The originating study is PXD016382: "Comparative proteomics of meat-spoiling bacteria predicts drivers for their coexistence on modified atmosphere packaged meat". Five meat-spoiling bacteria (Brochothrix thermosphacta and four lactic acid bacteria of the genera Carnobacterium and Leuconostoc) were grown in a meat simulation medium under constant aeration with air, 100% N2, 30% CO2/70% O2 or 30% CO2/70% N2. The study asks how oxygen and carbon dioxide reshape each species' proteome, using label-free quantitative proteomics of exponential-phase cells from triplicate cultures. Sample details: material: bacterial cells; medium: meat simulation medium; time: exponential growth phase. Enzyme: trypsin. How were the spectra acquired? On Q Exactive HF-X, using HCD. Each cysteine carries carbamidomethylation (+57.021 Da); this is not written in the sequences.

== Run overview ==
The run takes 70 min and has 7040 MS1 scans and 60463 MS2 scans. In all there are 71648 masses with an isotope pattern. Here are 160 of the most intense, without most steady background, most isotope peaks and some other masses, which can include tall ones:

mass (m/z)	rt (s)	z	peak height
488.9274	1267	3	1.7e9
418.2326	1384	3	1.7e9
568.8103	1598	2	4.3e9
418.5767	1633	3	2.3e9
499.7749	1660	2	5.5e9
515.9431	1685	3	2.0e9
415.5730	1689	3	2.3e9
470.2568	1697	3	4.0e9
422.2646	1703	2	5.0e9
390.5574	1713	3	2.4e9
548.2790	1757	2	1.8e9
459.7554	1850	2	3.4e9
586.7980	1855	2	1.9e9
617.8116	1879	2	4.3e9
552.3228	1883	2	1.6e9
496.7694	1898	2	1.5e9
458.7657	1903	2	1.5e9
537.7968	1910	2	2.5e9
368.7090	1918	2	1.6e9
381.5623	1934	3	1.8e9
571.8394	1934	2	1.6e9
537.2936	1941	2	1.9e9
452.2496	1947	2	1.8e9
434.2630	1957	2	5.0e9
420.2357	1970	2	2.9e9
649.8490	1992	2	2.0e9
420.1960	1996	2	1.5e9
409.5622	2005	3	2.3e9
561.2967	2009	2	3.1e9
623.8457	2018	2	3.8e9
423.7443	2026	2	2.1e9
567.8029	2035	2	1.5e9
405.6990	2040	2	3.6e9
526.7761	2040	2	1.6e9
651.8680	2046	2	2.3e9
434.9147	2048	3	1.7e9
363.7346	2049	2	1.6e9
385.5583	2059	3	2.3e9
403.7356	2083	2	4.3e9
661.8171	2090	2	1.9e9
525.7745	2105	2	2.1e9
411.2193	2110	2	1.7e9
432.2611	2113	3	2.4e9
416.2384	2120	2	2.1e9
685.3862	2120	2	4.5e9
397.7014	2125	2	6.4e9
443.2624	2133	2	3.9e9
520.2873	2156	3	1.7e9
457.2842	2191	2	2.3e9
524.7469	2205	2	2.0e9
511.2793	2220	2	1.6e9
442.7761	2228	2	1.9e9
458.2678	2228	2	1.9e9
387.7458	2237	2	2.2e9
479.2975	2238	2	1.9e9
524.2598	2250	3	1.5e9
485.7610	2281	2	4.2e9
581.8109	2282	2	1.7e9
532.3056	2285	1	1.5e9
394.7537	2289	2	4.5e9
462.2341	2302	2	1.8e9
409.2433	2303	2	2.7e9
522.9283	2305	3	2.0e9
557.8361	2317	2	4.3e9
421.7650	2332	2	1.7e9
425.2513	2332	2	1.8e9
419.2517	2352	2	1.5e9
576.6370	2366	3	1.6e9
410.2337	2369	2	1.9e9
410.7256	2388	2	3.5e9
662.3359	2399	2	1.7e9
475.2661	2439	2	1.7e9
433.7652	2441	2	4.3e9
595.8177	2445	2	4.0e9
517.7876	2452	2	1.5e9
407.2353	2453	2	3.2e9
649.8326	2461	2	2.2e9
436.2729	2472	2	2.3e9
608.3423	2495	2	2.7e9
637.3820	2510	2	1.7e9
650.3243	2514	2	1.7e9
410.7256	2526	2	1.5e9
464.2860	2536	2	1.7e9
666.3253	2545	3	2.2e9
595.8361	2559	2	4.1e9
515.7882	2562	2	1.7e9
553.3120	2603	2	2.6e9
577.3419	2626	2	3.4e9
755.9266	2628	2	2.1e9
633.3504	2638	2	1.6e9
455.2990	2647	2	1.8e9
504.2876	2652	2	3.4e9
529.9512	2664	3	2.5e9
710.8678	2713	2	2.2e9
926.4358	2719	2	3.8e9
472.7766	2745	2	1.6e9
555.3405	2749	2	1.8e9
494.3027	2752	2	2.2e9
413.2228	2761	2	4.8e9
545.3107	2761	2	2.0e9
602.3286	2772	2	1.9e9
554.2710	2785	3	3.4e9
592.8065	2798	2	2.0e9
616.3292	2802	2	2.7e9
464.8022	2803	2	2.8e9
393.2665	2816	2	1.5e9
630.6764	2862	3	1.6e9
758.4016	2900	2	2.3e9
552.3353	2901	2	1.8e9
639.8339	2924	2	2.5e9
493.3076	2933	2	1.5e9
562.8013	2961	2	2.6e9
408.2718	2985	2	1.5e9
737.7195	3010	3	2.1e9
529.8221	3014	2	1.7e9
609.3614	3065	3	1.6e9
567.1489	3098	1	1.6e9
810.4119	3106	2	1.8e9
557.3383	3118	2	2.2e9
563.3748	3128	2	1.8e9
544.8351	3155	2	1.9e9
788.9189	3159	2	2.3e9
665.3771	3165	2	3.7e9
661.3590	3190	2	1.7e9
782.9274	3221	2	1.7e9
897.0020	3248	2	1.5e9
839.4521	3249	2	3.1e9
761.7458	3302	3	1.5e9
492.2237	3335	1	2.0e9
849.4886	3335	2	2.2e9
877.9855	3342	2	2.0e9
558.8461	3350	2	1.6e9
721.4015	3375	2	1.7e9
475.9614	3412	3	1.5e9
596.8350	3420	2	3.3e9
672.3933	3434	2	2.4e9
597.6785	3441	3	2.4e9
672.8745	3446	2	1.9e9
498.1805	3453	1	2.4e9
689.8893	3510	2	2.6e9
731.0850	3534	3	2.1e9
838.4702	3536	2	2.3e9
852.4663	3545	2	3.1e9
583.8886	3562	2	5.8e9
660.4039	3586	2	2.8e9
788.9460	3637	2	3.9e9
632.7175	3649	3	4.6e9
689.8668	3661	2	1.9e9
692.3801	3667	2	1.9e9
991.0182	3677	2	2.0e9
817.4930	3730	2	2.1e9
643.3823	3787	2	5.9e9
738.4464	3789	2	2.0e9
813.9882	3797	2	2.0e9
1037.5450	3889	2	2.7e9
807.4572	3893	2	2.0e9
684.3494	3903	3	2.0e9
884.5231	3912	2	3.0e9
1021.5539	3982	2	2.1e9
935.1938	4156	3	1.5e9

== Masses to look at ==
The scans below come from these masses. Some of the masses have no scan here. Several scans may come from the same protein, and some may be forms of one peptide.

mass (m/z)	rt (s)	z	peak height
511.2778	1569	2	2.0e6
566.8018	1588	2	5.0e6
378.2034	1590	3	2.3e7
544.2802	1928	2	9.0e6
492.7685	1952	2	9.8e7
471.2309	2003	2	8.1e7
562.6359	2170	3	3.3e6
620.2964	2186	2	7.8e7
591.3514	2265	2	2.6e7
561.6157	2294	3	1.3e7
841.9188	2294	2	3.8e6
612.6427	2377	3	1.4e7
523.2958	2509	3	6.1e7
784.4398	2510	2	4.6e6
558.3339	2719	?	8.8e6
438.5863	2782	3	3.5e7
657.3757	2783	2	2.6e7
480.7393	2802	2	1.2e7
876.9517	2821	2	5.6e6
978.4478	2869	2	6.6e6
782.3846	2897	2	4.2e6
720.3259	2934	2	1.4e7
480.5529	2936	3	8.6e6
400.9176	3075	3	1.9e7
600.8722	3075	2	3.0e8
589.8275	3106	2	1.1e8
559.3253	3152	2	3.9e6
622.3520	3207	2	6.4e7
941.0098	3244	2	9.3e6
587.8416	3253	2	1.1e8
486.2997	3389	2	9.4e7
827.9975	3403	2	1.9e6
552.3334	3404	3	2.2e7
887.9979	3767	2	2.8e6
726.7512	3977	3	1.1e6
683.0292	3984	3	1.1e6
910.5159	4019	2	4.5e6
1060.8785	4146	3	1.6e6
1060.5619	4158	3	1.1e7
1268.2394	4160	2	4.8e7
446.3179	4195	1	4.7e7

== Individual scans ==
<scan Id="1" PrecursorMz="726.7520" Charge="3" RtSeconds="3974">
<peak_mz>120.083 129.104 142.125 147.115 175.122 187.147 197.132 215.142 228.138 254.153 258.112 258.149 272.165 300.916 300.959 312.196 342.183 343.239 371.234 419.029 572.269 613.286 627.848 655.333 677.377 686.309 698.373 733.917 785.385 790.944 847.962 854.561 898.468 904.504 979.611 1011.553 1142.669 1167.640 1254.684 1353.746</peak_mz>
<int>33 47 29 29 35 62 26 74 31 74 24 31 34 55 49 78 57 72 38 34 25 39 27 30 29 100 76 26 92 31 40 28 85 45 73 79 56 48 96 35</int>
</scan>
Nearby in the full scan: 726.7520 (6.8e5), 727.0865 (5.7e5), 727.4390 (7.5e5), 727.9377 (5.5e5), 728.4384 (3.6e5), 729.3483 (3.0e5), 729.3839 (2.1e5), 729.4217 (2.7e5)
Candidate sequences:
* LTGVLNNLVSGVLLVNMEHR - high, 99%
From: histidine kinase (BTBSAS_70073, A0A1D2LG12)
Interpreted peaks: y1 175.122, a2 187.147, b2-H2O 197.132, b2 215.142, internal LN 228.138, b3-H2O 254.153, internal TGV 258.149, b3 272.165, internal LNN 342.183, a4 343.239, b4 371.234, y4 572.269, y11(2+) 627.848, y12(2+) 677.377, y5 686.309, y13(2+) 733.917, y6 785.385, y14(2+) 790.944, y15(2+) 847.962, y7 898.468, y16(2+) 904.504, y8 1011.553, y10 1167.640, y11 1254.684, y12 1353.746

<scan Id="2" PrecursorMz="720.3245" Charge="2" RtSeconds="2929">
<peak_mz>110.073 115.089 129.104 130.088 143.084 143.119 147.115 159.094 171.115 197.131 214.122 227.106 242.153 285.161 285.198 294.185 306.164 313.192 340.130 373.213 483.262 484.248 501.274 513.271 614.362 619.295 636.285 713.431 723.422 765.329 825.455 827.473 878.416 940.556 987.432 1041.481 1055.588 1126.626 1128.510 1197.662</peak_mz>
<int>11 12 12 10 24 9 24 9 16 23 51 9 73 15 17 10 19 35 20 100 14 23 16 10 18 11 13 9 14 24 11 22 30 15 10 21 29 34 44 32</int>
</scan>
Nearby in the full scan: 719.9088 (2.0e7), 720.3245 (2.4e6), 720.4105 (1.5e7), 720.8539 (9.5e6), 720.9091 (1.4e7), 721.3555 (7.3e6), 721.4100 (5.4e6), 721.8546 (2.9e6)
Candidate sequences:
* SDHLDDYNWFK - fairly high, 90%
From: Putative lipoprotein (yerH, A0A1D2KNC1)
Interpreted peaks: imm. H 110.073, y1-H2O 129.104, y1-NH3 130.088, y1 147.115, imm. W 159.094, y2 294.185, b3 340.130, y9(2+) 619.295, y7 987.432

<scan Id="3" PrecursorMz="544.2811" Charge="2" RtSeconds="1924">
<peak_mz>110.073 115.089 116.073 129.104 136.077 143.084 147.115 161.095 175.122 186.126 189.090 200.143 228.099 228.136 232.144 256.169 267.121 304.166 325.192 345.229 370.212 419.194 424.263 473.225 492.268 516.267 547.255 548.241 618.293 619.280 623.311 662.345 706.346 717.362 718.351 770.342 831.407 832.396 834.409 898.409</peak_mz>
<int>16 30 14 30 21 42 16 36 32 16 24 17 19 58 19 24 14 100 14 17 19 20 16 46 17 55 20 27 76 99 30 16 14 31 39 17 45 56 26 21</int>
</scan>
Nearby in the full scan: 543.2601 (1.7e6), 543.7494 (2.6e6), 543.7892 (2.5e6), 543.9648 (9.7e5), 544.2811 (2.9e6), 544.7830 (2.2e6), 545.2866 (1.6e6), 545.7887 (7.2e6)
Candidate sequences:
* AALNVAEN[Deamidated]ER - high, 99%
From: Nitroreductase domain-containing protein (CNY62_03280, A0A1D2LPN2)
Interpreted peaks: a2 115.089, b2 143.084, y1 175.122, b3 256.169, y2 304.166, b4 370.212, y3 419.194, y4 548.241, y5 619.280, y6 718.351, y7 832.396

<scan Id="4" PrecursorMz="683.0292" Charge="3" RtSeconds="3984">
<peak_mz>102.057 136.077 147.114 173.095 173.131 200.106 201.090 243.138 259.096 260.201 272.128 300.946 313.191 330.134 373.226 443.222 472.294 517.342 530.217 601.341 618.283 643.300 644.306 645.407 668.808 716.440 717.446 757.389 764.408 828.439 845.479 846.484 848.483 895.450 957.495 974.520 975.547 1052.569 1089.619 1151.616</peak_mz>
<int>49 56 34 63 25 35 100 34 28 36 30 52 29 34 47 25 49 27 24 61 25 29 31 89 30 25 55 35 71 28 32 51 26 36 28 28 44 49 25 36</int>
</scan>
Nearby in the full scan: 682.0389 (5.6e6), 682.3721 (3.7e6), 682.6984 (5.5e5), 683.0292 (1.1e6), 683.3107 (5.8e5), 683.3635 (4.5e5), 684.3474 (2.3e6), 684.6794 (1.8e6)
Candidate sequences:
* SIIEHIMLDVMYEVPTR as its M+1 isotope - fairly high, 90%
From: ATP-dependent Clp protease ATP-binding subunit ClpX (clpX, A0A1D2K6L5)
Interpreted peaks: imm. E 102.057, imm. Y 136.077, a2 173.131, y3 373.226, y4 472.294, y5 601.341, y6 764.408, y7 895.450, b9 1052.569

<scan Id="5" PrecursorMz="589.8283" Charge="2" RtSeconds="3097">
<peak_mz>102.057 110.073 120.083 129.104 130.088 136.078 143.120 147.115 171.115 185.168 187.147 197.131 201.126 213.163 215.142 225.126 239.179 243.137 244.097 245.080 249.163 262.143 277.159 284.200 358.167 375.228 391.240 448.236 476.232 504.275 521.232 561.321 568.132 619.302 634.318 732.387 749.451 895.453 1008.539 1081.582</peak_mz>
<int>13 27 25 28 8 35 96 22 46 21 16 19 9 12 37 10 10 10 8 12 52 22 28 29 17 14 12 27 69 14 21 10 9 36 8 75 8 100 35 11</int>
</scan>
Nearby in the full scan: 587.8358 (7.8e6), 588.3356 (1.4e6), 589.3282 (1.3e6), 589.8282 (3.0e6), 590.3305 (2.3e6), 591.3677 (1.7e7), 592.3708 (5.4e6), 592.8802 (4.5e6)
Candidate sequences:
* GIIYIDEIDK - high, 99%
From: ATP-dependent Clp protease ATP-binding subunit ClpX (clpX, A0A1D2K6L5)
Interpreted peaks: imm. E 102.057, y1-H2O 129.104, y1-NH3 130.088, imm. Y 136.078, a2 143.120, y1 147.115, b2 171.115, internal EI-CO 215.142, internal EI-H2O 225.126, internal EI 243.137, internal DE 245.080, internal IY-CO 249.163, y2 262.143, internal IY 277.159, b3 284.200, internal IDE 358.167, y3 375.228, y4 504.275, internal YIDE 521.232, y9(2+) 561.321, y5 619.302, y6 732.387, y7 895.453, y8 1008.539

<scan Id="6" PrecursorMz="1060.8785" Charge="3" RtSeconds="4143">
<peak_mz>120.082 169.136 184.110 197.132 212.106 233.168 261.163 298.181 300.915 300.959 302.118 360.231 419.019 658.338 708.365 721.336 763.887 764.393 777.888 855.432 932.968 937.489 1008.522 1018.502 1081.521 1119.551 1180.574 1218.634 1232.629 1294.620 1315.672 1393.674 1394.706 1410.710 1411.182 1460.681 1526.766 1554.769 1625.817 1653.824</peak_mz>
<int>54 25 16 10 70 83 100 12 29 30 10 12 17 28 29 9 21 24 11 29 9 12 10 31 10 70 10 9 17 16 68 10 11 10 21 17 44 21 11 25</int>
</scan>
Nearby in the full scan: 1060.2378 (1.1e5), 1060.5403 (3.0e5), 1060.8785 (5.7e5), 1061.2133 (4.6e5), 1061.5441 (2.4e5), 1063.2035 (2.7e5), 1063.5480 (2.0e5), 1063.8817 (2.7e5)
Candidate sequences:
* LFVNGDAPIFHDLDVPNPVTYFGFDIEK as its M+1 isotope - fairly high, 90%
From: Lipid II isoglutaminyl synthase (glutamine-hydrolyzing) subunit MurT (murT, A0A1D2LSK5)
Interpreted peaks: imm. F 120.082, internal VP-CO 169.136, internal PN-CO 184.110, internal VP 197.132, internal PN 212.106, a2 233.168, b2 261.163, internal PVT 298.181, b3 360.231, y11(2+) 658.338, y6 708.365, y13(2+) 763.887, y13(2+) M+1 764.393, b14(2+) 777.888, y7 855.432, b17(2+) 932.968, y8 1018.502, y9 1119.551, y10 1218.634, y11 1315.672, y25(2+) 1410.710, y13 1526.766, b14 1554.769, y14 1625.817, b15 1653.824

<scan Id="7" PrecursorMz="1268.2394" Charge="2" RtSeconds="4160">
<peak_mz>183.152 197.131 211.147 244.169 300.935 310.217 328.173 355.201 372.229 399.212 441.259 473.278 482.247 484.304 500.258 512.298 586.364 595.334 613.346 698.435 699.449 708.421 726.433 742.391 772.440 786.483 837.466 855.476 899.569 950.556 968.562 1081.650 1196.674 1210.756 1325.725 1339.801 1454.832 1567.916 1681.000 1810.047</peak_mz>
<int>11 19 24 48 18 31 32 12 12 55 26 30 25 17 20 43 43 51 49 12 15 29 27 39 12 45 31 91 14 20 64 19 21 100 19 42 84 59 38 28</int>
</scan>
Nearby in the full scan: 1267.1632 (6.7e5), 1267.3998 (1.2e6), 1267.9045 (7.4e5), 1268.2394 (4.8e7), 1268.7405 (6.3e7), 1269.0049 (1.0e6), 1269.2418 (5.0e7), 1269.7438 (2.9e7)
Candidate sequences:
* LPVMATLELLDEPTLISILTQPK - high, 99%
From: ATP-dependent Clp protease ATP-binding subunit ClpX (clpX, A0A1D2K6L5)
Interpreted peaks: a2 183.152, internal PV 197.131, b2 211.147, y2 244.169, b3 310.217, internal PVM 328.173, y3-NH3 355.201, y3 372.229, internal PVMA 399.212, b4 441.259, y4 473.278, a5 484.304, internal PVMAT 500.258, b5 512.298, y5 586.364, b6-H2O 595.334, b6 613.346, a7 698.435, y6 699.449, b7-H2O 708.421, b7 726.433, y7 786.483, b8-H2O 837.466, b8 855.476, y8 899.569, b9-H2O 950.556, b9 968.562, b10 1081.650, b11 1196.674, y11 1210.756, b12 1325.725, y12 1339.801, y13 1454.832, y14 1567.916, y15 1681.000, y16 1810.047

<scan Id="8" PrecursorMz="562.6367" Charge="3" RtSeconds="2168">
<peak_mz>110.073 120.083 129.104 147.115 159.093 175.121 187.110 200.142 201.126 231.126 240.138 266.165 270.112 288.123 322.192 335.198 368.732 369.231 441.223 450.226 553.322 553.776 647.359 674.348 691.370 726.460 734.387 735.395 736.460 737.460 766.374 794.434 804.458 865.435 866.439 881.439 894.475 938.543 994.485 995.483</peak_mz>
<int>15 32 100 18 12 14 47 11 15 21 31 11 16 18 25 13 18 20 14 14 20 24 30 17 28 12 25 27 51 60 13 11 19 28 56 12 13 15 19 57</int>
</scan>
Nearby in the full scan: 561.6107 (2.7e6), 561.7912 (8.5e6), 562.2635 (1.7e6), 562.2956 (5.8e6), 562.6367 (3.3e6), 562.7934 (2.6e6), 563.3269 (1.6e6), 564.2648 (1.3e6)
Candidate sequences:
* KHPNQEFIQIDTSK as its M+1 isotope - fairly high, 90%
From: ATP-dependent Clp protease ATP-binding subunit ClpX (clpX, A0A1D2K6L5)
Interpreted peaks: imm. H 110.073, imm. F 120.083, y1-H2O 129.104, y1 147.115, b2 266.165, y3 335.198, b7(2+) 441.223, y4 450.226, y6-NH3 674.348, y6 691.370, y7 804.458, b7 881.439

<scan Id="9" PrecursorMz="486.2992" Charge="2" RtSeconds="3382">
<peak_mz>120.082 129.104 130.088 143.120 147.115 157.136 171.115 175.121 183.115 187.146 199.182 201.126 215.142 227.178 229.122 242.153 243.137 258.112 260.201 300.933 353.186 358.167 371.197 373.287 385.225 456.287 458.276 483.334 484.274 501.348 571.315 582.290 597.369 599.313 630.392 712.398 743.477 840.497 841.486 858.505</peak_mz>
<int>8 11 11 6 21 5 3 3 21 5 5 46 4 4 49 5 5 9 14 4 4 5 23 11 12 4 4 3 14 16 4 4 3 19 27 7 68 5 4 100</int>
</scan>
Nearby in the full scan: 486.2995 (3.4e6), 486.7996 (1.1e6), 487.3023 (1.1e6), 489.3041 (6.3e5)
Candidate sequences:
* IDLEQLIK - high, 99%
From: Nitroreductase domain-containing protein (CNY62_03280, A0A1D2LPN2)
Interpreted peaks: y1-H2O 129.104, y1-NH3 130.088, y1 147.115, internal LI-CO 199.182, a2 201.126, internal LE-CO 215.142, internal LI 227.178, b2 229.122, internal QL 242.153, internal LE 243.137, internal EQ 258.112, y2 260.201, internal LEQ-H2O 353.186, internal DLE 358.167, internal LEQ 371.197, y3 373.287, y4-H2O 483.334, y4 501.348, a5 571.315, b5-NH3 582.290, b5 599.313, y5 630.392, b6 712.398, y6 743.477, y7-H2O 840.497, y7-NH3 841.486, y7 858.505

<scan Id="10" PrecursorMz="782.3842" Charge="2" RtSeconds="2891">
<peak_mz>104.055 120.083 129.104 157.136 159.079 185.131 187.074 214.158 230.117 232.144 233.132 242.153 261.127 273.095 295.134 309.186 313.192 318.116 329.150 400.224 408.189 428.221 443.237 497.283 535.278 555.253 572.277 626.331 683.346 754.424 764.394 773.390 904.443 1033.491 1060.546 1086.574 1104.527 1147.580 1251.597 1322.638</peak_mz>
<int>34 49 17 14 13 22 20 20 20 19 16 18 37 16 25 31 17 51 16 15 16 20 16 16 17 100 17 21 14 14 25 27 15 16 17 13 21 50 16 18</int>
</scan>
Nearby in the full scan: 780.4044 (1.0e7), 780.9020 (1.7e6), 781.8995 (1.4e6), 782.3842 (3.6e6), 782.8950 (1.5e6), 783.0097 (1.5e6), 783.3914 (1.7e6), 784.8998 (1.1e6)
Candidate sequences:
* DAMVSGSYLSYATAK - fairly high, 90%
From: Putative lipoprotein (yerH, A0A1D2KNC1)
Interpreted peaks: imm. M 104.055, a2 159.079, b2 187.074, b3 318.116, y5-H2O 535.278, y10 1060.546, y11 1147.580

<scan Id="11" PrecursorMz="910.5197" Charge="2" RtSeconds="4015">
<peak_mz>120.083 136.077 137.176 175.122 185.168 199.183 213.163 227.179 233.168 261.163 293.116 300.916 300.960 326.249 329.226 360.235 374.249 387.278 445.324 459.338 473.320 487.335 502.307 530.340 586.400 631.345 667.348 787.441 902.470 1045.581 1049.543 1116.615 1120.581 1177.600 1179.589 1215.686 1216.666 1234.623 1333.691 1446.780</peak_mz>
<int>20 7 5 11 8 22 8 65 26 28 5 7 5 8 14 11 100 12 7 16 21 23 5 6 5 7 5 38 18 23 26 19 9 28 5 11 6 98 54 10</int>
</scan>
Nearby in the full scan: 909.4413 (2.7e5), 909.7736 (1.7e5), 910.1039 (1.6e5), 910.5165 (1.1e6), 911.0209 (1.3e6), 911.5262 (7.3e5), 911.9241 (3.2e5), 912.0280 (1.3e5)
Candidate sequences:
* ILFIVGGAFDGVEDIVR - high, 99%
From: ATP-dependent Clp protease ATP-binding subunit ClpX (clpX, A0A1D2K6L5)
Interpreted peaks: imm. F 120.083, y1 175.122, internal IV-CO 185.168, a2 199.183, internal IV 213.163, b2 227.179, internal LF-CO 233.168, internal LF 261.163, internal FIV 360.235, b3 374.249, y3 387.278, a4 459.338, internal LFIV 473.320, b4 487.335, y4 502.307, b5 586.400, y5 631.345, y13(2+) 667.348, y7 787.441, y8 902.470, y9 1049.543, y10 1120.581, y11 1177.600, y12 1234.623, y13 1333.691, y14 1446.780

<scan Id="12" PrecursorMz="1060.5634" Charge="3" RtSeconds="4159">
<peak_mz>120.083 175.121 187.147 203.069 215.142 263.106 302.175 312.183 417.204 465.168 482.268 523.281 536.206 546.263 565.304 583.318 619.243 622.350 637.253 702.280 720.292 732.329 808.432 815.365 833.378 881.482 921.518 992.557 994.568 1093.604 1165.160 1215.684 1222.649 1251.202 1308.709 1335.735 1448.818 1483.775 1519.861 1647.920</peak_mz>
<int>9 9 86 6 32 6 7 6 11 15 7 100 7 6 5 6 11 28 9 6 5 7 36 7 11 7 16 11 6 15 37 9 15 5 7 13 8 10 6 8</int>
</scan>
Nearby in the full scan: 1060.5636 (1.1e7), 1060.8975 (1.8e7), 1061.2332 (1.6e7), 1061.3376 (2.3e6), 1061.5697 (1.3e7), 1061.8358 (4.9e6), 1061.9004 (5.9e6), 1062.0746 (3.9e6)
Candidate sequences:
* TISDFDATPIAAETVQALLETAIWVPNHR - high, 99%
From: Nitroreductase domain-containing protein (CNY62_03280, A0A1D2LPN2)
Interpreted peaks: imm. F 120.083, y1 175.121, a2 187.147, internal SD 203.069, b2 215.142, internal DF 263.106, b3 302.175, y2 312.183, b4 417.204, internal SDFD 465.168, internal PIAAE 482.268, y4 523.281, b5-H2O 546.263, internal PIAAET 583.318, y5 622.350, b7-H2O 732.329, y6 808.432, b8-H2O 833.378, y7 921.518, y8 992.557, y9 1093.604, y21(2+) 1165.160, y22(2+) 1215.684, y10 1222.649, y23(2+) 1251.202, y24(2+) 1308.709, y11 1335.735, y12 1448.818, y13 1519.861, y14 1647.920

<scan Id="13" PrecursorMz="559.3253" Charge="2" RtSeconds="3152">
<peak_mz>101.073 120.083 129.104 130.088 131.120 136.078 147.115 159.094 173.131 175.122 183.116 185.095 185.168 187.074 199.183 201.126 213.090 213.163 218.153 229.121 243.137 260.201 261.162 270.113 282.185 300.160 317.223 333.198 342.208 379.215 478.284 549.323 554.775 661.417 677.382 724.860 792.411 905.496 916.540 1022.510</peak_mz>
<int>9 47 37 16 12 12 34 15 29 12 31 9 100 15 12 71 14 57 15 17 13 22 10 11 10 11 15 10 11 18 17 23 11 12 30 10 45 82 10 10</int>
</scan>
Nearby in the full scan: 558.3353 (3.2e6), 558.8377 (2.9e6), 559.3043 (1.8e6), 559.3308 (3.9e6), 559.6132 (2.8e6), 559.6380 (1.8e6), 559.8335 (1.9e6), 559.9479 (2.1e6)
Candidate sequences:
* LVLDQAVFGR - fairly high, 90%
From: Lipid II isoglutaminyl synthase (glutamine-hydrolyzing) subunit MurT (murT, A0A1D2LSK5)
Interpreted peaks: imm. Q 101.073, imm. F 120.083, y1 175.122, a2 185.168, internal LD-CO 201.126, b2 213.163, internal LD 229.121, y3 379.215, y4 478.284, y5 549.323, y6 677.382, y7 792.411, y8 905.496

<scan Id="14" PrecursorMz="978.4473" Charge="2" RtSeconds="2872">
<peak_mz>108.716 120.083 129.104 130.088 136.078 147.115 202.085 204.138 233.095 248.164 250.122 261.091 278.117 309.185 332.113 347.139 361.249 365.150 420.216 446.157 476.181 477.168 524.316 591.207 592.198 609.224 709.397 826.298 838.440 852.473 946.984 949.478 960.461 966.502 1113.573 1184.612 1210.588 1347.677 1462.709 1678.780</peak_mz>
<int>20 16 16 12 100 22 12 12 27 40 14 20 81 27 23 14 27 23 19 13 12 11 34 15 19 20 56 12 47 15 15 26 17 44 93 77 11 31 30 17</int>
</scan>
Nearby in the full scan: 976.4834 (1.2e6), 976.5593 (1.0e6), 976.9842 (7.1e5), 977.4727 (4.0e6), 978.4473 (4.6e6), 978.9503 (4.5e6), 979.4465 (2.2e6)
Candidate sequences:
* YNSEDYAFQEGQYLTK - high, 99%
From: Putative lipoprotein (yerH, A0A1D2KNC1)
Interpreted peaks: imm. F 120.083, y1-H2O 129.104, y1-NH3 130.088, imm. Y 136.078, y1 147.115, internal NS 202.085, y2 248.164, a2 250.122, b2-NH3 261.091, b2 278.117, internal SED 332.113, b3-H2O 347.139, y3 361.249, b3 365.150, internal NSED 446.157, b4-H2O 476.181, b4-NH3 477.168, y4 524.316, b5-H2O 591.207, b5-NH3 592.198, b5 609.224, y6 709.397, b7-NH3 826.298, y7 838.440, y8-NH3 949.478, y8 966.502, y9 1113.573, y10 1184.612, y11 1347.677, y12 1462.709, y14 1678.780

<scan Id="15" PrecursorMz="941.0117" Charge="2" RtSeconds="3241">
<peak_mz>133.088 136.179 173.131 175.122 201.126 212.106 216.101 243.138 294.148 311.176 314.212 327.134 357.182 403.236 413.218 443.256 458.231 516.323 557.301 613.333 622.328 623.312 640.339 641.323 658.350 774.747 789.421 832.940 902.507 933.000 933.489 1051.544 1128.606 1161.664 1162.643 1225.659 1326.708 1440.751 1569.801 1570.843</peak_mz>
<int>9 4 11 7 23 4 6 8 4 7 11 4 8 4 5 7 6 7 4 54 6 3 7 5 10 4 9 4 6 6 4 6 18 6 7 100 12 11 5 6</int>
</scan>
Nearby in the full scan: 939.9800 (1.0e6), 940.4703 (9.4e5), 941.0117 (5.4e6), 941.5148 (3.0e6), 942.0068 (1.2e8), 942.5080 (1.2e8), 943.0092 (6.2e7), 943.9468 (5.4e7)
Candidate sequences:
* NPVGFNQAIETIALHEK - low, 60%
From: Lipid II isoglutaminyl synthase (glutamine-hydrolyzing) subunit MurT (murT, A0A1D2LSK5), if the peptide is right
Interpreted peaks: b2 212.106, b3-NH3 294.148, b3 311.176, y3 413.218, y14 1570.843

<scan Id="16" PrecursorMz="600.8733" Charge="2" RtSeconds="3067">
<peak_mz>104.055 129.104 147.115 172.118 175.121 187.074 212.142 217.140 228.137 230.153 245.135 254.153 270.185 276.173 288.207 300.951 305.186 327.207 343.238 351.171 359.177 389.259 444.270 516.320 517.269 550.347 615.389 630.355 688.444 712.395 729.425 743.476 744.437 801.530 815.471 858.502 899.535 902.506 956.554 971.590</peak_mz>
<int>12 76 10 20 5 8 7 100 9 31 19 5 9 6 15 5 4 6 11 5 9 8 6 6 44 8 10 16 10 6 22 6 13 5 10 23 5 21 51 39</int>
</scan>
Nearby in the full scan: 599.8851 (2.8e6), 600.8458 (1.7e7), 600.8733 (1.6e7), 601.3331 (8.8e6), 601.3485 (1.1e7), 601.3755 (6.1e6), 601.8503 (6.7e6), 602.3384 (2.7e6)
Against scan 9, the neutral mass is about 229.15 Da heavier. Recurring here: that scan's y1, y6 and y7.
Candidate sequences:
* TKIDLEQLIK - high, 99%
From: Nitroreductase domain-containing protein (CNY62_03280, A0A1D2LPN2)
Interpreted peaks: y1-H2O 129.104, y1 147.115, b2-H2O 212.142, b2 230.153, b3 343.238, y9(2+) 550.347, y6 743.476, y7 858.502, y8 971.590
Probable second peptide in the scan: MIGGIVLPDSAK (2+), giving b2 245.135, y3 305.186, b4 359.177, y5 517.269, y6 630.355, y7 729.425, y9 899.535, y10 956.554

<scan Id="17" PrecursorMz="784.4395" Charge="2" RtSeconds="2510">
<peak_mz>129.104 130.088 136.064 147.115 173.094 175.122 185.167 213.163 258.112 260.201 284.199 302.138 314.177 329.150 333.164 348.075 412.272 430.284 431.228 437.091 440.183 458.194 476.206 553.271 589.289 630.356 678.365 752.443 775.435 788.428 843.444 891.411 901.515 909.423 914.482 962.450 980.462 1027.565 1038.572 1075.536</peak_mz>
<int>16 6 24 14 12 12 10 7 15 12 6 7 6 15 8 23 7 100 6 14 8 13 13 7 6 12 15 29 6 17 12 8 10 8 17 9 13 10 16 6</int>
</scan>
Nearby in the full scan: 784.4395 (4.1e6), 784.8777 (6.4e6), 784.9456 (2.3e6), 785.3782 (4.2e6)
Candidate sequences:
* VIAM[Oxidation]VHLGTPSGEIK - high, 99%
From: Nitroreductase domain-containing protein (CNY62_03280, A0A1D2LPN2)
Interpreted peaks: y1-H2O 129.104, y1-NH3 130.088, y1 147.115, a2 185.167, b2 213.163, y2 260.201, b3 284.199, y6 630.356, y13(2+) 678.365, precursor-CH4SO(2+) 752.443, precursor-H2O(2+) 775.435, y8 788.428, y9 901.515, y10 1038.572

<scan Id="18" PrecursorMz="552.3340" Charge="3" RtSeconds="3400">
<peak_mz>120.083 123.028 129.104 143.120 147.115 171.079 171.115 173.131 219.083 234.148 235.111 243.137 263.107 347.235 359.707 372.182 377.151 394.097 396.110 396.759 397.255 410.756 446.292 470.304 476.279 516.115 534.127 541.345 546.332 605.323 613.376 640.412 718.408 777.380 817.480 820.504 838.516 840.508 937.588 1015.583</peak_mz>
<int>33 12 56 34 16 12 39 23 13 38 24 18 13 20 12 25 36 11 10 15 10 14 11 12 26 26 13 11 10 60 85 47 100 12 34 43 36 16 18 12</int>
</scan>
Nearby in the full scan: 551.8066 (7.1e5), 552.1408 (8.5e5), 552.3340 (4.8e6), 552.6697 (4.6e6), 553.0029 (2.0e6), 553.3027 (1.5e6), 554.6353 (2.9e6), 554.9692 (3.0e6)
Candidate sequences:
* VALKLDPTVLEEISK - high, 99%
From: Lipid II isoglutaminyl synthase (glutamine-hydrolyzing) subunit MurT (murT, A0A1D2LSK5)
Interpreted peaks: y1-H2O 129.104, a2 143.120, y1 147.115, b2 171.115, y2 234.148, internal LE 243.137, y3 347.235, y6(2+) 359.707, internal LEE 372.182, b8-H2O(2+) 410.756, internal LKLD 470.304, y4 476.279, precursor-H2O(3+) 546.332, y5 605.323, b6 640.412, y6 718.408, y7 817.480, b8-H2O 820.504, b8 838.516, b9 937.588, y9 1015.583

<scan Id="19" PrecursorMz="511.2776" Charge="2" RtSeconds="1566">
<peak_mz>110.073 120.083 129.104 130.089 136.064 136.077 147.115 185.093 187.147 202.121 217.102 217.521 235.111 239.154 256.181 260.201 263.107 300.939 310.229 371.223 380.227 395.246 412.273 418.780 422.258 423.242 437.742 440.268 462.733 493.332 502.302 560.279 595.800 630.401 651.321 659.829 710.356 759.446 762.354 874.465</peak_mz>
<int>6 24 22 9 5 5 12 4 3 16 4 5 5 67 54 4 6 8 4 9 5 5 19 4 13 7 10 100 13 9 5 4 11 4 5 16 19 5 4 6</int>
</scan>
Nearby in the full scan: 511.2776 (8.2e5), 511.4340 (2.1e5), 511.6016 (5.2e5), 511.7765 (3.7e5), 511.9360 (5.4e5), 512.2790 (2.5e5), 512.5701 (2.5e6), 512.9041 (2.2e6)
Candidate sequences:
* FDEKNQLK - high, 99%
From: ATP-dependent Clp protease ATP-binding subunit ClpX (clpX, A0A1D2K6L5)
Interpreted peaks: imm. F 120.083, y1-H2O 129.104, y1-NH3 130.089, y1 147.115, a2 235.111, y2 260.201, b2 263.107, y6-H2O(2+) 371.223, y6(2+) 380.227, y7(2+) 437.742, y4 502.302, y5 630.401, y6 759.446, b6 762.354

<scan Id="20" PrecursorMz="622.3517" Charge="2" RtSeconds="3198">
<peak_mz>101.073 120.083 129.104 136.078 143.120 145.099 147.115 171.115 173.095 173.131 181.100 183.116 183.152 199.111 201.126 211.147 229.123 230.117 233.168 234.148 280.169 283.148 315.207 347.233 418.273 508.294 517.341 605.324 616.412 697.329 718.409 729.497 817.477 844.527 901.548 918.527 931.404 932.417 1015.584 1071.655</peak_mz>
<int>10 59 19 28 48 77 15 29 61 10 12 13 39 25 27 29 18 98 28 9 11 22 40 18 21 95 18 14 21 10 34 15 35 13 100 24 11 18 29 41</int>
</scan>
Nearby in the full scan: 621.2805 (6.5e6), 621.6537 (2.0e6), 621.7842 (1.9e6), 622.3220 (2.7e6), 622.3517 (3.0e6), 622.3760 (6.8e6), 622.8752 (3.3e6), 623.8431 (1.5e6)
Relative to scan 18, this peptide measures about 411.29 Da lighter. Shared peaks include scan 18's y1, y2, y3, y5, y6, y7 and y9. Shifted by that mass: that scan's b6 to 229.123 (b2 here).
Candidate sequences:
* LDPTVLEEISK - high, 99%
From: Lipid II isoglutaminyl synthase (glutamine-hydrolyzing) subunit MurT (murT, A0A1D2LSK5)
Interpreted peaks: y1-H2O 129.104, y1 147.115, a2 201.126, b2 229.123, y2 234.148, y3 347.233, y9(2+) 508.294, y5 605.324, y6 718.409, y7 817.477, y8 918.527, y9 1015.584
Probable second peptide in the scan: TAGIGDIVVATVK (2+), giving b2 173.095, b3 230.117, y4 418.273, y5 517.341, y6 616.412, y7 729.497, y8 844.527, y9 901.548, y11 1071.655

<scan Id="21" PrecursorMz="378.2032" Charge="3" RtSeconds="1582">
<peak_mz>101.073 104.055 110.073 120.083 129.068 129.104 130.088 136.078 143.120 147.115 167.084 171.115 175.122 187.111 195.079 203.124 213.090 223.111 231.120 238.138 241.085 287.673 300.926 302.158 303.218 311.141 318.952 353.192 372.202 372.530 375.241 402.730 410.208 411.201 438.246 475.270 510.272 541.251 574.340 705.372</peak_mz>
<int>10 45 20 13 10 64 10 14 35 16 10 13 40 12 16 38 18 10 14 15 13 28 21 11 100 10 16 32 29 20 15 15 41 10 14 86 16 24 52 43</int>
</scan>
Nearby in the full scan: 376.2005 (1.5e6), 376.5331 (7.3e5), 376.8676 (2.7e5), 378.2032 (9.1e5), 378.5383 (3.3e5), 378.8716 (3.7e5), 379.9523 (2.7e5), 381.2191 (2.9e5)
Candidate sequences:
* QEAVMVGDKR - high, 99%
From: Lipid II isoglutaminyl synthase (glutamine-hydrolyzing) subunit MurT (murT, A0A1D2LSK5)
Interpreted peaks: a1 101.073, imm. M 104.055, internal AV-CO 143.120, internal AV 171.115, y1 175.122, internal VM-CO 203.124, internal VM 231.120, y4(2+) 238.138, b2-NH3 241.085, y5(2+) 287.673, internal AVM 302.158, y2 303.218, b3-H2O 311.141, y6(2+) 353.192, precursor-H2O(3+) 372.202, precursor-NH3(3+) 372.530, y7(2+) 402.730, b4-H2O 410.208, y8(2+) 438.246, y4 475.270, b5-H2O 541.251, y5 574.340

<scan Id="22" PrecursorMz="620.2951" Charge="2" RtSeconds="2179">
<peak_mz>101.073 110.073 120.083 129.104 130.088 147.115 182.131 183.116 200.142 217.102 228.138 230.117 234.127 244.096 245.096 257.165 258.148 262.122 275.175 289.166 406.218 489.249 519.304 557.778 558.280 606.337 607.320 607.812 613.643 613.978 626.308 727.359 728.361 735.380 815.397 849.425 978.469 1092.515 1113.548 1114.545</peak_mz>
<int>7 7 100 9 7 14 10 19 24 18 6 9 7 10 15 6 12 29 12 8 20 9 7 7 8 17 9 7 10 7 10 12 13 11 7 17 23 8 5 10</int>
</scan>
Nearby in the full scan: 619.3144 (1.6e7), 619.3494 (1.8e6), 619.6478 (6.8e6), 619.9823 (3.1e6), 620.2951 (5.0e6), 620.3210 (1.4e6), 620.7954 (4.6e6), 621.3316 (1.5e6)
Candidate sequences:
* FNENESLMQK - high, 99%
From: ATP-dependent Clp protease ATP-binding subunit ClpX (clpX, A0A1D2K6L5)
Interpreted peaks: imm. Q 101.073, imm. F 120.083, y1-H2O 129.104, y1-NH3 130.088, y1 147.115, a2 234.127, internal NE 244.096, b2-NH3 245.096, y2-H2O 257.165, y2-NH3 258.148, b2 262.122, y2 275.175, y3 406.218, y4 519.304, y5 606.337, y6 735.380, y7 849.425, y8 978.469, y9 1092.515
Probable second peptide in the scan: QVADTQVGDTITHAENR (3+), giving b2 228.138, y2 289.166, y4 489.249, y5 626.308, y6 727.359, y10 1113.548

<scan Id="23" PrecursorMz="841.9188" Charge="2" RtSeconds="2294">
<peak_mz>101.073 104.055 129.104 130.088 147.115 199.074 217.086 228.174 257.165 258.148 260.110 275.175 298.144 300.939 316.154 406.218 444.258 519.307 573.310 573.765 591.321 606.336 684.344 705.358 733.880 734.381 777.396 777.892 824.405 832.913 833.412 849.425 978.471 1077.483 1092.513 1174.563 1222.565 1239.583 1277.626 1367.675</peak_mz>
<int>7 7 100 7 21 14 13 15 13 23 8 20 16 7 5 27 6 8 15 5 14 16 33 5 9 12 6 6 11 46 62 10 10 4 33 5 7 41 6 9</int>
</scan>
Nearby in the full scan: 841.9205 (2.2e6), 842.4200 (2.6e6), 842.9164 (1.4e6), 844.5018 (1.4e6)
Compared with scan 22, this peptide measures about 443.25 Da heavier. Recurring here: scan 22's y1, y2, y3, y4, y5, y7, y8 and y9.
Candidate sequences:
* ESVKFNENESLMQK - high, 99%
From: ATP-dependent Clp protease ATP-binding subunit ClpX (clpX, A0A1D2K6L5)
Interpreted peaks: imm. Q 101.073, imm. M 104.055, y1-H2O 129.104, y1-NH3 130.088, y1 147.115, b2-H2O 199.074, b2 217.086, internal VK 228.174, y2-H2O 257.165, y2-NH3 258.148, internal MQ 260.110, y2 275.175, b3-H2O 298.144, b3 316.154, y3 406.218, y4 519.307, b5-H2O 573.310, b10-H2O(2+) 573.765, b5 591.321, y5 606.336, y11(2+) 684.344, y12(2+) 733.880, y12(2+) M+1 734.381, y13(2+) 777.396, y13(2+) M+1 777.892, precursor-H2O(2+) 832.913, precursor-NH3(2+) 833.412, y7 849.425, y8 978.471, y9 1092.513, y10-NH3 1222.565, y10 1239.583, b11 1277.626, y11 1367.675

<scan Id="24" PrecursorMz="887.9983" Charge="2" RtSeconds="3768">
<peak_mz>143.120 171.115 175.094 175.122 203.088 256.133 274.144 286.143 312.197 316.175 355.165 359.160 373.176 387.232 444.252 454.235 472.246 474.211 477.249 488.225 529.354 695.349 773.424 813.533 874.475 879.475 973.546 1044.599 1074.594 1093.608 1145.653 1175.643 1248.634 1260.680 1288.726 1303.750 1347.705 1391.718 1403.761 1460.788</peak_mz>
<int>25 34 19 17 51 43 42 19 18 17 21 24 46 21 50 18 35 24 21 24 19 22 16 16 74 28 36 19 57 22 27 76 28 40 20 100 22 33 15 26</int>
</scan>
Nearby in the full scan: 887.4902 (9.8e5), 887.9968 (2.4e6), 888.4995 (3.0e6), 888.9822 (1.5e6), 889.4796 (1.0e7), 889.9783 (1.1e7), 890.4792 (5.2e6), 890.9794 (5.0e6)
Candidate sequences:
* GLSDVPITIAIFAQN[Deamidated]SK - low, 55%
* GLSDVPITIAIFAQ[Deamidated]NSK - very low, 15%
From: Putative lipoprotein (yerH, A0A1D2KNC1), if the peptide is right
Interpreted peaks (first sequence): a2 143.120, b2 171.115, internal PIT 312.197, b4-H2O 355.165, b4 373.176, a5 444.252, b5-H2O 454.235, b5 472.246, y6 695.349, y8 879.475, y10 1093.608, y12 1303.750

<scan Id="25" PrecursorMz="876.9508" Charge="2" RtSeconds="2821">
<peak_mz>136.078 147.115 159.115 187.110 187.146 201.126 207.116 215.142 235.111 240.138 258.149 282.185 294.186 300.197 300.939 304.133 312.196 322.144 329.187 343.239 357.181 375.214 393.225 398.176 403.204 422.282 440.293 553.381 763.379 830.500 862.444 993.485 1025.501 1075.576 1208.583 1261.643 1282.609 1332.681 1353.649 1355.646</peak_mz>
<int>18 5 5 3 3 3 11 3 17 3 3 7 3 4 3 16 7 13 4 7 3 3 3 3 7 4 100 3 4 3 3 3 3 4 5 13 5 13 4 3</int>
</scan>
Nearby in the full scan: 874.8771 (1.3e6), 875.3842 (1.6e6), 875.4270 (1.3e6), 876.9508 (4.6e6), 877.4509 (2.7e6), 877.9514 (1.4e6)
Candidate sequences:
* YASVAGENMNYIPPVK - high, 99%
From: Cytochrome bb' ubiquinol oxidase (Subunit I) (cydA, A0A1D2KF79)
Interpreted peaks: imm. Y 136.078, y1 147.115, internal SV-CO 159.115, internal SV 187.110, a2 207.116, b2 235.111, internal ASV-H2O 240.138, internal ASV 258.149, internal PPV 294.186, b3-H2O 304.133, b3 322.144, internal ASVA 329.187, y3 343.239, internal VAGE 357.181, b4-H2O 403.204, y4-H2O 422.282, y4 440.293, y5 553.381, y9 1075.576, y11 1261.643, y12 1332.681

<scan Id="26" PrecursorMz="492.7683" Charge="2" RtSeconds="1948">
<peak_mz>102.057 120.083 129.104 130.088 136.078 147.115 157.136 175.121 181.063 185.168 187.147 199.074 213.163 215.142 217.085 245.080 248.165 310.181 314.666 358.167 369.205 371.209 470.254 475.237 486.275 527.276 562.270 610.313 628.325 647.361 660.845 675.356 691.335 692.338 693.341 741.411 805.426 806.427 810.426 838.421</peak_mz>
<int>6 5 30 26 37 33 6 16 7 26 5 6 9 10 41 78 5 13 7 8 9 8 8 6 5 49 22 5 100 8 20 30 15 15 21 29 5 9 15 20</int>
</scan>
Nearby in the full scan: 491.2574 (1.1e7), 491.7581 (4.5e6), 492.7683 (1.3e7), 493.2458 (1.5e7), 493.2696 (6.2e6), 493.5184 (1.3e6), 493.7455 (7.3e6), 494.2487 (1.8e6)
Candidate sequences:
* FREELYK - fairly high, 85%
From: Lipid II isoglutaminyl synthase (glutamine-hydrolyzing) subunit MurT (murT, A0A1D2LSK5)
Interpreted peaks: imm. E 102.057, imm. F 120.083, y1-H2O 129.104, y1-NH3 130.088, imm. Y 136.078, y1 147.115, y2 310.181, b4 562.270, a5 647.361, b5 675.356, a6 810.426, b6 838.421

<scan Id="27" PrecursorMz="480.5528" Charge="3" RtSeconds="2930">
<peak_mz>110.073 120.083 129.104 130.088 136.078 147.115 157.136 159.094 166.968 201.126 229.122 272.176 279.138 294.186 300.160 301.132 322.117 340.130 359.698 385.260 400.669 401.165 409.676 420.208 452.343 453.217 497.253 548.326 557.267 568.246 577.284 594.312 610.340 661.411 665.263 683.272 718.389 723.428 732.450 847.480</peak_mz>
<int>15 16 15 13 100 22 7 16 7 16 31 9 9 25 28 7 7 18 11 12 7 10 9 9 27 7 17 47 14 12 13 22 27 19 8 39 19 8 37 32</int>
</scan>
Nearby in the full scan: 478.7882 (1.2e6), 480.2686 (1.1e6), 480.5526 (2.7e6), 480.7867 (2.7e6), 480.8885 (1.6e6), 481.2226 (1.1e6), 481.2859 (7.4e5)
The same neutral mass as scan 2, in a different charge state and at about the same time. The peaks in common include scan 2's b3, y1 and y2.
Candidate sequences:
* SDHLDDYNWFK - high, 99%
From: Putative lipoprotein (yerH, A0A1D2KNC1)
Interpreted peaks: imm. H 110.073, imm. F 120.083, y1-H2O 129.104, y1-NH3 130.088, imm. Y 136.078, y1 147.115, imm. W 159.094, internal LD-CO 201.126, internal LD 229.122, y2 294.186, internal NW 301.132, b3-H2O 322.117, b3 340.130, b4 453.217, b5 568.246, y4-NH3 577.284, y4 594.312, b6-H2O 665.263, b6 683.272

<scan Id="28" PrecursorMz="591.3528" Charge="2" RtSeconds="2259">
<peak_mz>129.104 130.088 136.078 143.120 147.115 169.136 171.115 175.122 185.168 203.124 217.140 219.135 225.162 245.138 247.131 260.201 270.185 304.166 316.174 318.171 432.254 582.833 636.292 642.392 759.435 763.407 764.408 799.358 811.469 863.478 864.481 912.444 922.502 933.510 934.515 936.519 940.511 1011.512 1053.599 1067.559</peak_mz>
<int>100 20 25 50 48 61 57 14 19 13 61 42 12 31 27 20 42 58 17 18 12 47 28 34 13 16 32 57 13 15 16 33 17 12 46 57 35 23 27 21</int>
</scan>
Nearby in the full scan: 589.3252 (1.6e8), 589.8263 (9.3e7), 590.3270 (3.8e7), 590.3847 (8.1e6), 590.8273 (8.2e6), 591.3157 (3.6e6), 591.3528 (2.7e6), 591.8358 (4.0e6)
Candidate sequences:
* KLESSTLYLK - high, 99%
From: Cytochrome bb' ubiquinol oxidase (Subunit I) (cydA, A0A1D2KF79)
Interpreted peaks: y1-H2O 129.104, y1-NH3 130.088, imm. Y 136.078, y1 147.115, b2-NH3 225.162, y2 260.201, precursor-NH3(2+) 582.833, b7 759.435, y7 811.469, b8 922.502, y8 940.511, y9 1053.599
Probable second peptide in the scan: AVVLYGDESTK (2+), giving b2 171.115, b3 270.185, y6 636.292, y7 799.358, y8 912.444, y9 1011.512

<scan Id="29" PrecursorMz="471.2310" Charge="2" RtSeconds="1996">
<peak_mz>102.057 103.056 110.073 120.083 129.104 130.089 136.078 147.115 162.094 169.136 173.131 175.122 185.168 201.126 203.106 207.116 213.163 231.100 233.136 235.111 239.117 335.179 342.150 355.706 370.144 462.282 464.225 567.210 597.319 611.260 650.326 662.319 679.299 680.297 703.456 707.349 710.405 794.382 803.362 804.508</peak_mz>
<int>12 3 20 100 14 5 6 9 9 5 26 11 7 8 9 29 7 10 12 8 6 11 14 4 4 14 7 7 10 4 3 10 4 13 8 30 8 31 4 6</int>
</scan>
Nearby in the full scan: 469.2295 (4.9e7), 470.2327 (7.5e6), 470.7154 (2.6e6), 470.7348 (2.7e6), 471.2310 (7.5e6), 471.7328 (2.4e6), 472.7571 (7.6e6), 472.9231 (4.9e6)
Candidate sequences:
* FSGSVEGMK - high, 99%
From: Cytochrome bb' ubiquinol oxidase (Subunit I) (cydA, A0A1D2KF79)
Interpreted peaks: imm. E 102.057, imm. F 120.083, y1-H2O 129.104, y1-NH3 130.089, y1 147.115, a2 207.116, b2 235.111, y3 335.179, y4 464.225, y6 650.326, y7 707.349, y8 794.382

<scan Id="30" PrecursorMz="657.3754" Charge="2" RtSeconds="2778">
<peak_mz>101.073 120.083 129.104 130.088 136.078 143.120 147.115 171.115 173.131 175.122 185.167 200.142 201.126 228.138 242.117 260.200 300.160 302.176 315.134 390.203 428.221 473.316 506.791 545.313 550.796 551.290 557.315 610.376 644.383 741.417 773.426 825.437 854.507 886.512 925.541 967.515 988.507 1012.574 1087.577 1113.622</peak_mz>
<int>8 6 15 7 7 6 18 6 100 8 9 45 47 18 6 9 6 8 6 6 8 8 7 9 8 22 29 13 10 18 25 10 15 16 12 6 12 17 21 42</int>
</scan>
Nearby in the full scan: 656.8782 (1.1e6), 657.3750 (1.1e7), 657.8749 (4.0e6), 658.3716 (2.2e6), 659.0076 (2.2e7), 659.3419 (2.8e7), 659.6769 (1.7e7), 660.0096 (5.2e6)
Candidate sequences:
* TVTSALMHNVLK - high, 99%
From: Lipid II isoglutaminyl synthase (glutamine-hydrolyzing) subunit MurT (murT, A0A1D2LSK5)
Interpreted peaks: y1-H2O 129.104, y1-NH3 130.088, y1 147.115, a2 173.131, b2 201.126, y2 260.200, b3 302.176, y4 473.316, y9(2+) 506.791, y10(2+) 557.315, y5 610.376, y6 741.417, y7 854.507, y8 925.541, y9 1012.574, y10 1113.622
Probable second peptide in the scan: LGEQIEVEIQR (2+), giving b2 171.115, y1 175.122, b3 300.160, b4 428.221, y4 545.313, y5 644.383, y6 773.426, y7 886.512

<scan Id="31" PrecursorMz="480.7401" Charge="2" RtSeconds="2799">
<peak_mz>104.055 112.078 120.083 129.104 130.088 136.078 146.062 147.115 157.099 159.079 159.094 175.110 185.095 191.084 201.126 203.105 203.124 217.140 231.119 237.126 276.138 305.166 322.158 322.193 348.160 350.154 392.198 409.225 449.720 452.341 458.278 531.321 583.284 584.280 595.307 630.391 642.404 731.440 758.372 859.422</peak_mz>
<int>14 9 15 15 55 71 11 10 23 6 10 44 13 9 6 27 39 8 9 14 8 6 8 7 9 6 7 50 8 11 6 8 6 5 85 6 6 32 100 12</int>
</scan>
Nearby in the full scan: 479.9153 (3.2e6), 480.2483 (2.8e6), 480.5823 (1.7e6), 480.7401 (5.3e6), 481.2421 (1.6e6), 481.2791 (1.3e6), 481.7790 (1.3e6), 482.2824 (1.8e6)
Candidate sequences:
* TTYWSFR - high, 99%
From: Cytochrome bb' ubiquinol oxidase (Subunit I) (cydA, A0A1D2KF79)
Interpreted peaks: imm. F 120.083, imm. Y 136.078, imm. W 159.094, a2 175.110, b2-H2O 185.095, b2 203.105, y2-NH3 305.166, internal YW-CO 322.158, y2 322.193, b3-H2O 348.160, internal YW 350.154, y3-NH3 392.198, y3 409.225, y4 595.307, y5 758.372, y6 859.422

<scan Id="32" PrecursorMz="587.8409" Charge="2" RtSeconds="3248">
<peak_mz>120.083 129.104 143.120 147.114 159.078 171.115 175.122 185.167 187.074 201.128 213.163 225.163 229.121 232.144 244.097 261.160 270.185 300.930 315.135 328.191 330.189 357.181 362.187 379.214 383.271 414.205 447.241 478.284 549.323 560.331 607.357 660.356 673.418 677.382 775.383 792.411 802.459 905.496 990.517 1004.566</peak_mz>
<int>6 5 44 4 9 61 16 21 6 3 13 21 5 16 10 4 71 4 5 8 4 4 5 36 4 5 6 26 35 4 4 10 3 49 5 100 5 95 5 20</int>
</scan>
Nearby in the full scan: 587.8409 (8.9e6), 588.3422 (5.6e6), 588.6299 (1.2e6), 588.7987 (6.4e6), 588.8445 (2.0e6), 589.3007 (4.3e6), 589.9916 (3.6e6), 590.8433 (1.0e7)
Relative to scan 13, this peptide measures about 57.03 Da heavier. Shared peaks include that scan's y1, y3, y4, y5, y6, y7 and y8.
Candidate sequences:
* GLVLDQAVFGR - high, 99%
From: Lipid II isoglutaminyl synthase (glutamine-hydrolyzing) subunit MurT (murT, A0A1D2LSK5)
Interpreted peaks: imm. F 120.083, a2 143.120, b2 171.115, y1 175.122, internal LV-CO 185.167, internal LD-CO 201.128, internal LV 213.163, internal LD 229.121, y2 232.144, internal DQ 244.097, b3 270.185, internal DQA 315.135, internal VLD 328.191, internal LDQ 357.181, y3-NH3 362.187, y3 379.214, b4 383.271, internal DQAV 414.205, y4 478.284, y5 549.323, y6-NH3 660.356, y6 677.382, y7-NH3 775.383, y7 792.411, y8 905.496, y9 1004.566

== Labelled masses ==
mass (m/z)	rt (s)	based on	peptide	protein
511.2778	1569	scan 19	FDEKNQLK	clpX
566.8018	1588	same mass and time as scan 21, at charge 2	QEAVMVGDKR	murT
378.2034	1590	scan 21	QEAVMVGDKR	murT
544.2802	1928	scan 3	AALNVAEN[Deamidated]ER	Nitroreductase domain-containing protein (A0A1D2LPN2)
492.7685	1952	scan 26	FREELYK	murT
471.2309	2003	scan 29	FSGSVEGMK	cydA
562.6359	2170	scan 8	KHPNQEFIQIDTSK as its M+1 isotope	clpX
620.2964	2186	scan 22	FNENESLMQK	clpX
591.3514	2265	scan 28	KLESSTLYLK	cydA
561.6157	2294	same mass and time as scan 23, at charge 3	ESVKFNENESLMQK	clpX
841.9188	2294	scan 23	ESVKFNENESLMQK	clpX
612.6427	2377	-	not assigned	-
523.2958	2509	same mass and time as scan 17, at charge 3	VIAM[Oxidation]VHLGTPSGEIK	Nitroreductase domain-containing protein (A0A1D2LPN2)
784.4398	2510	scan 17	VIAM[Oxidation]VHLGTPSGEIK	Nitroreductase domain-containing protein (A0A1D2LPN2)
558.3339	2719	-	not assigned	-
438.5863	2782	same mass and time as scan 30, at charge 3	TVTSALMHNVLK	murT
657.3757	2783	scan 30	TVTSALMHNVLK	murT
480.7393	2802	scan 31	TTYWSFR	cydA
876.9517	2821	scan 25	YASVAGENMNYIPPVK	cydA
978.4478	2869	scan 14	YNSEDYAFQEGQYLTK	yerH
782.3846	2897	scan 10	DAMVSGSYLSYATAK	yerH
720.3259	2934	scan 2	SDHLDDYNWFK	yerH
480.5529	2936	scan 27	SDHLDDYNWFK	yerH
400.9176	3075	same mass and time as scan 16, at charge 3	TKIDLEQLIK	Nitroreductase domain-containing protein (A0A1D2LPN2)
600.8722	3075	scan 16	TKIDLEQLIK	Nitroreductase domain-containing protein (A0A1D2LPN2)
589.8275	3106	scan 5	GIIYIDEIDK	clpX
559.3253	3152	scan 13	LVLDQAVFGR	murT
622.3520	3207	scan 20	LDPTVLEEISK	murT
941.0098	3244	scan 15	NPVGFNQAIETIALHEK (uncertain)	murT, if the peptide is right
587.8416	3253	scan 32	GLVLDQAVFGR	murT
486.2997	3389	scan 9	IDLEQLIK	Nitroreductase domain-containing protein (A0A1D2LPN2)
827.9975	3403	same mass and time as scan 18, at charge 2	VALKLDPTVLEEISK	murT
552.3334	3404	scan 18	VALKLDPTVLEEISK	murT
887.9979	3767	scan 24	GLSDVPITIAIFAQN[Deamidated]SK (uncertain)	yerH, if the peptide is right
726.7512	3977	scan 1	LTGVLNNLVSGVLLVNMEHR	histidine kinase (A0A1D2LG12)
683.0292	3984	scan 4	SIIEHIMLDVMYEVPTR as its M+1 isotope	clpX
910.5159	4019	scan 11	ILFIVGGAFDGVEDIVR	clpX
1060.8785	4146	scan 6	LFVNGDAPIFHDLDVPNPVTYFGFDIEK as its M+1 isotope	murT
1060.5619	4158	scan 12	TISDFDATPIAAETVQALLETAIWVPNHR	Nitroreductase domain-containing protein (A0A1D2LPN2)
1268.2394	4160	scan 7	LPVMATLELLDEPTLISILTQPK	clpX
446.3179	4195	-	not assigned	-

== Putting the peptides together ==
- Scans 2, 10, 14 and 27: 3 peptides of Putative lipoprotein (yerH, A0A1D2KNC1). These scans cover residues 92-107, 240-254 and 280-290 of its 387 residues. Scan 24 may belong here too.
- Scans 3, 9, 12, 16 and 17: 5 peptides of Nitroreductase domain-containing protein (CNY62_03280, A0A1D2LPN2). These scans cover residues 2-11, 15-43 and 137-161 of its 178 residues.
- Scans 4, 5, 7, 8, 11, 19, 22 and 23: 8 peptides of ATP-dependent Clp protease ATP-binding subunit ClpX (clpX, A0A1D2K6L5). These scans cover residues 4-11, 178-187, 228-258, 271-284, 303-325 and 369-385 of its 417 residues.
- Scans 6, 13, 18, 20, 21, 26, 30 and 32: 8 peptides of Lipid II isoglutaminyl synthase (glutamine-hydrolyzing) subunit MurT (murT, A0A1D2LSK5). These scans cover residues 33-47, 61-72, 165-192, 296-316 and 434-440 of its 448 residues. Scan 15 may belong here too.
- Scans 25, 28, 29 and 31: 4 peptides of Cytochrome bb' ubiquinol oxidase (Subunit I) (cydA, A0A1D2KF79). These scans cover residues 297-305, 315-337 and 361-370 of its 472 residues.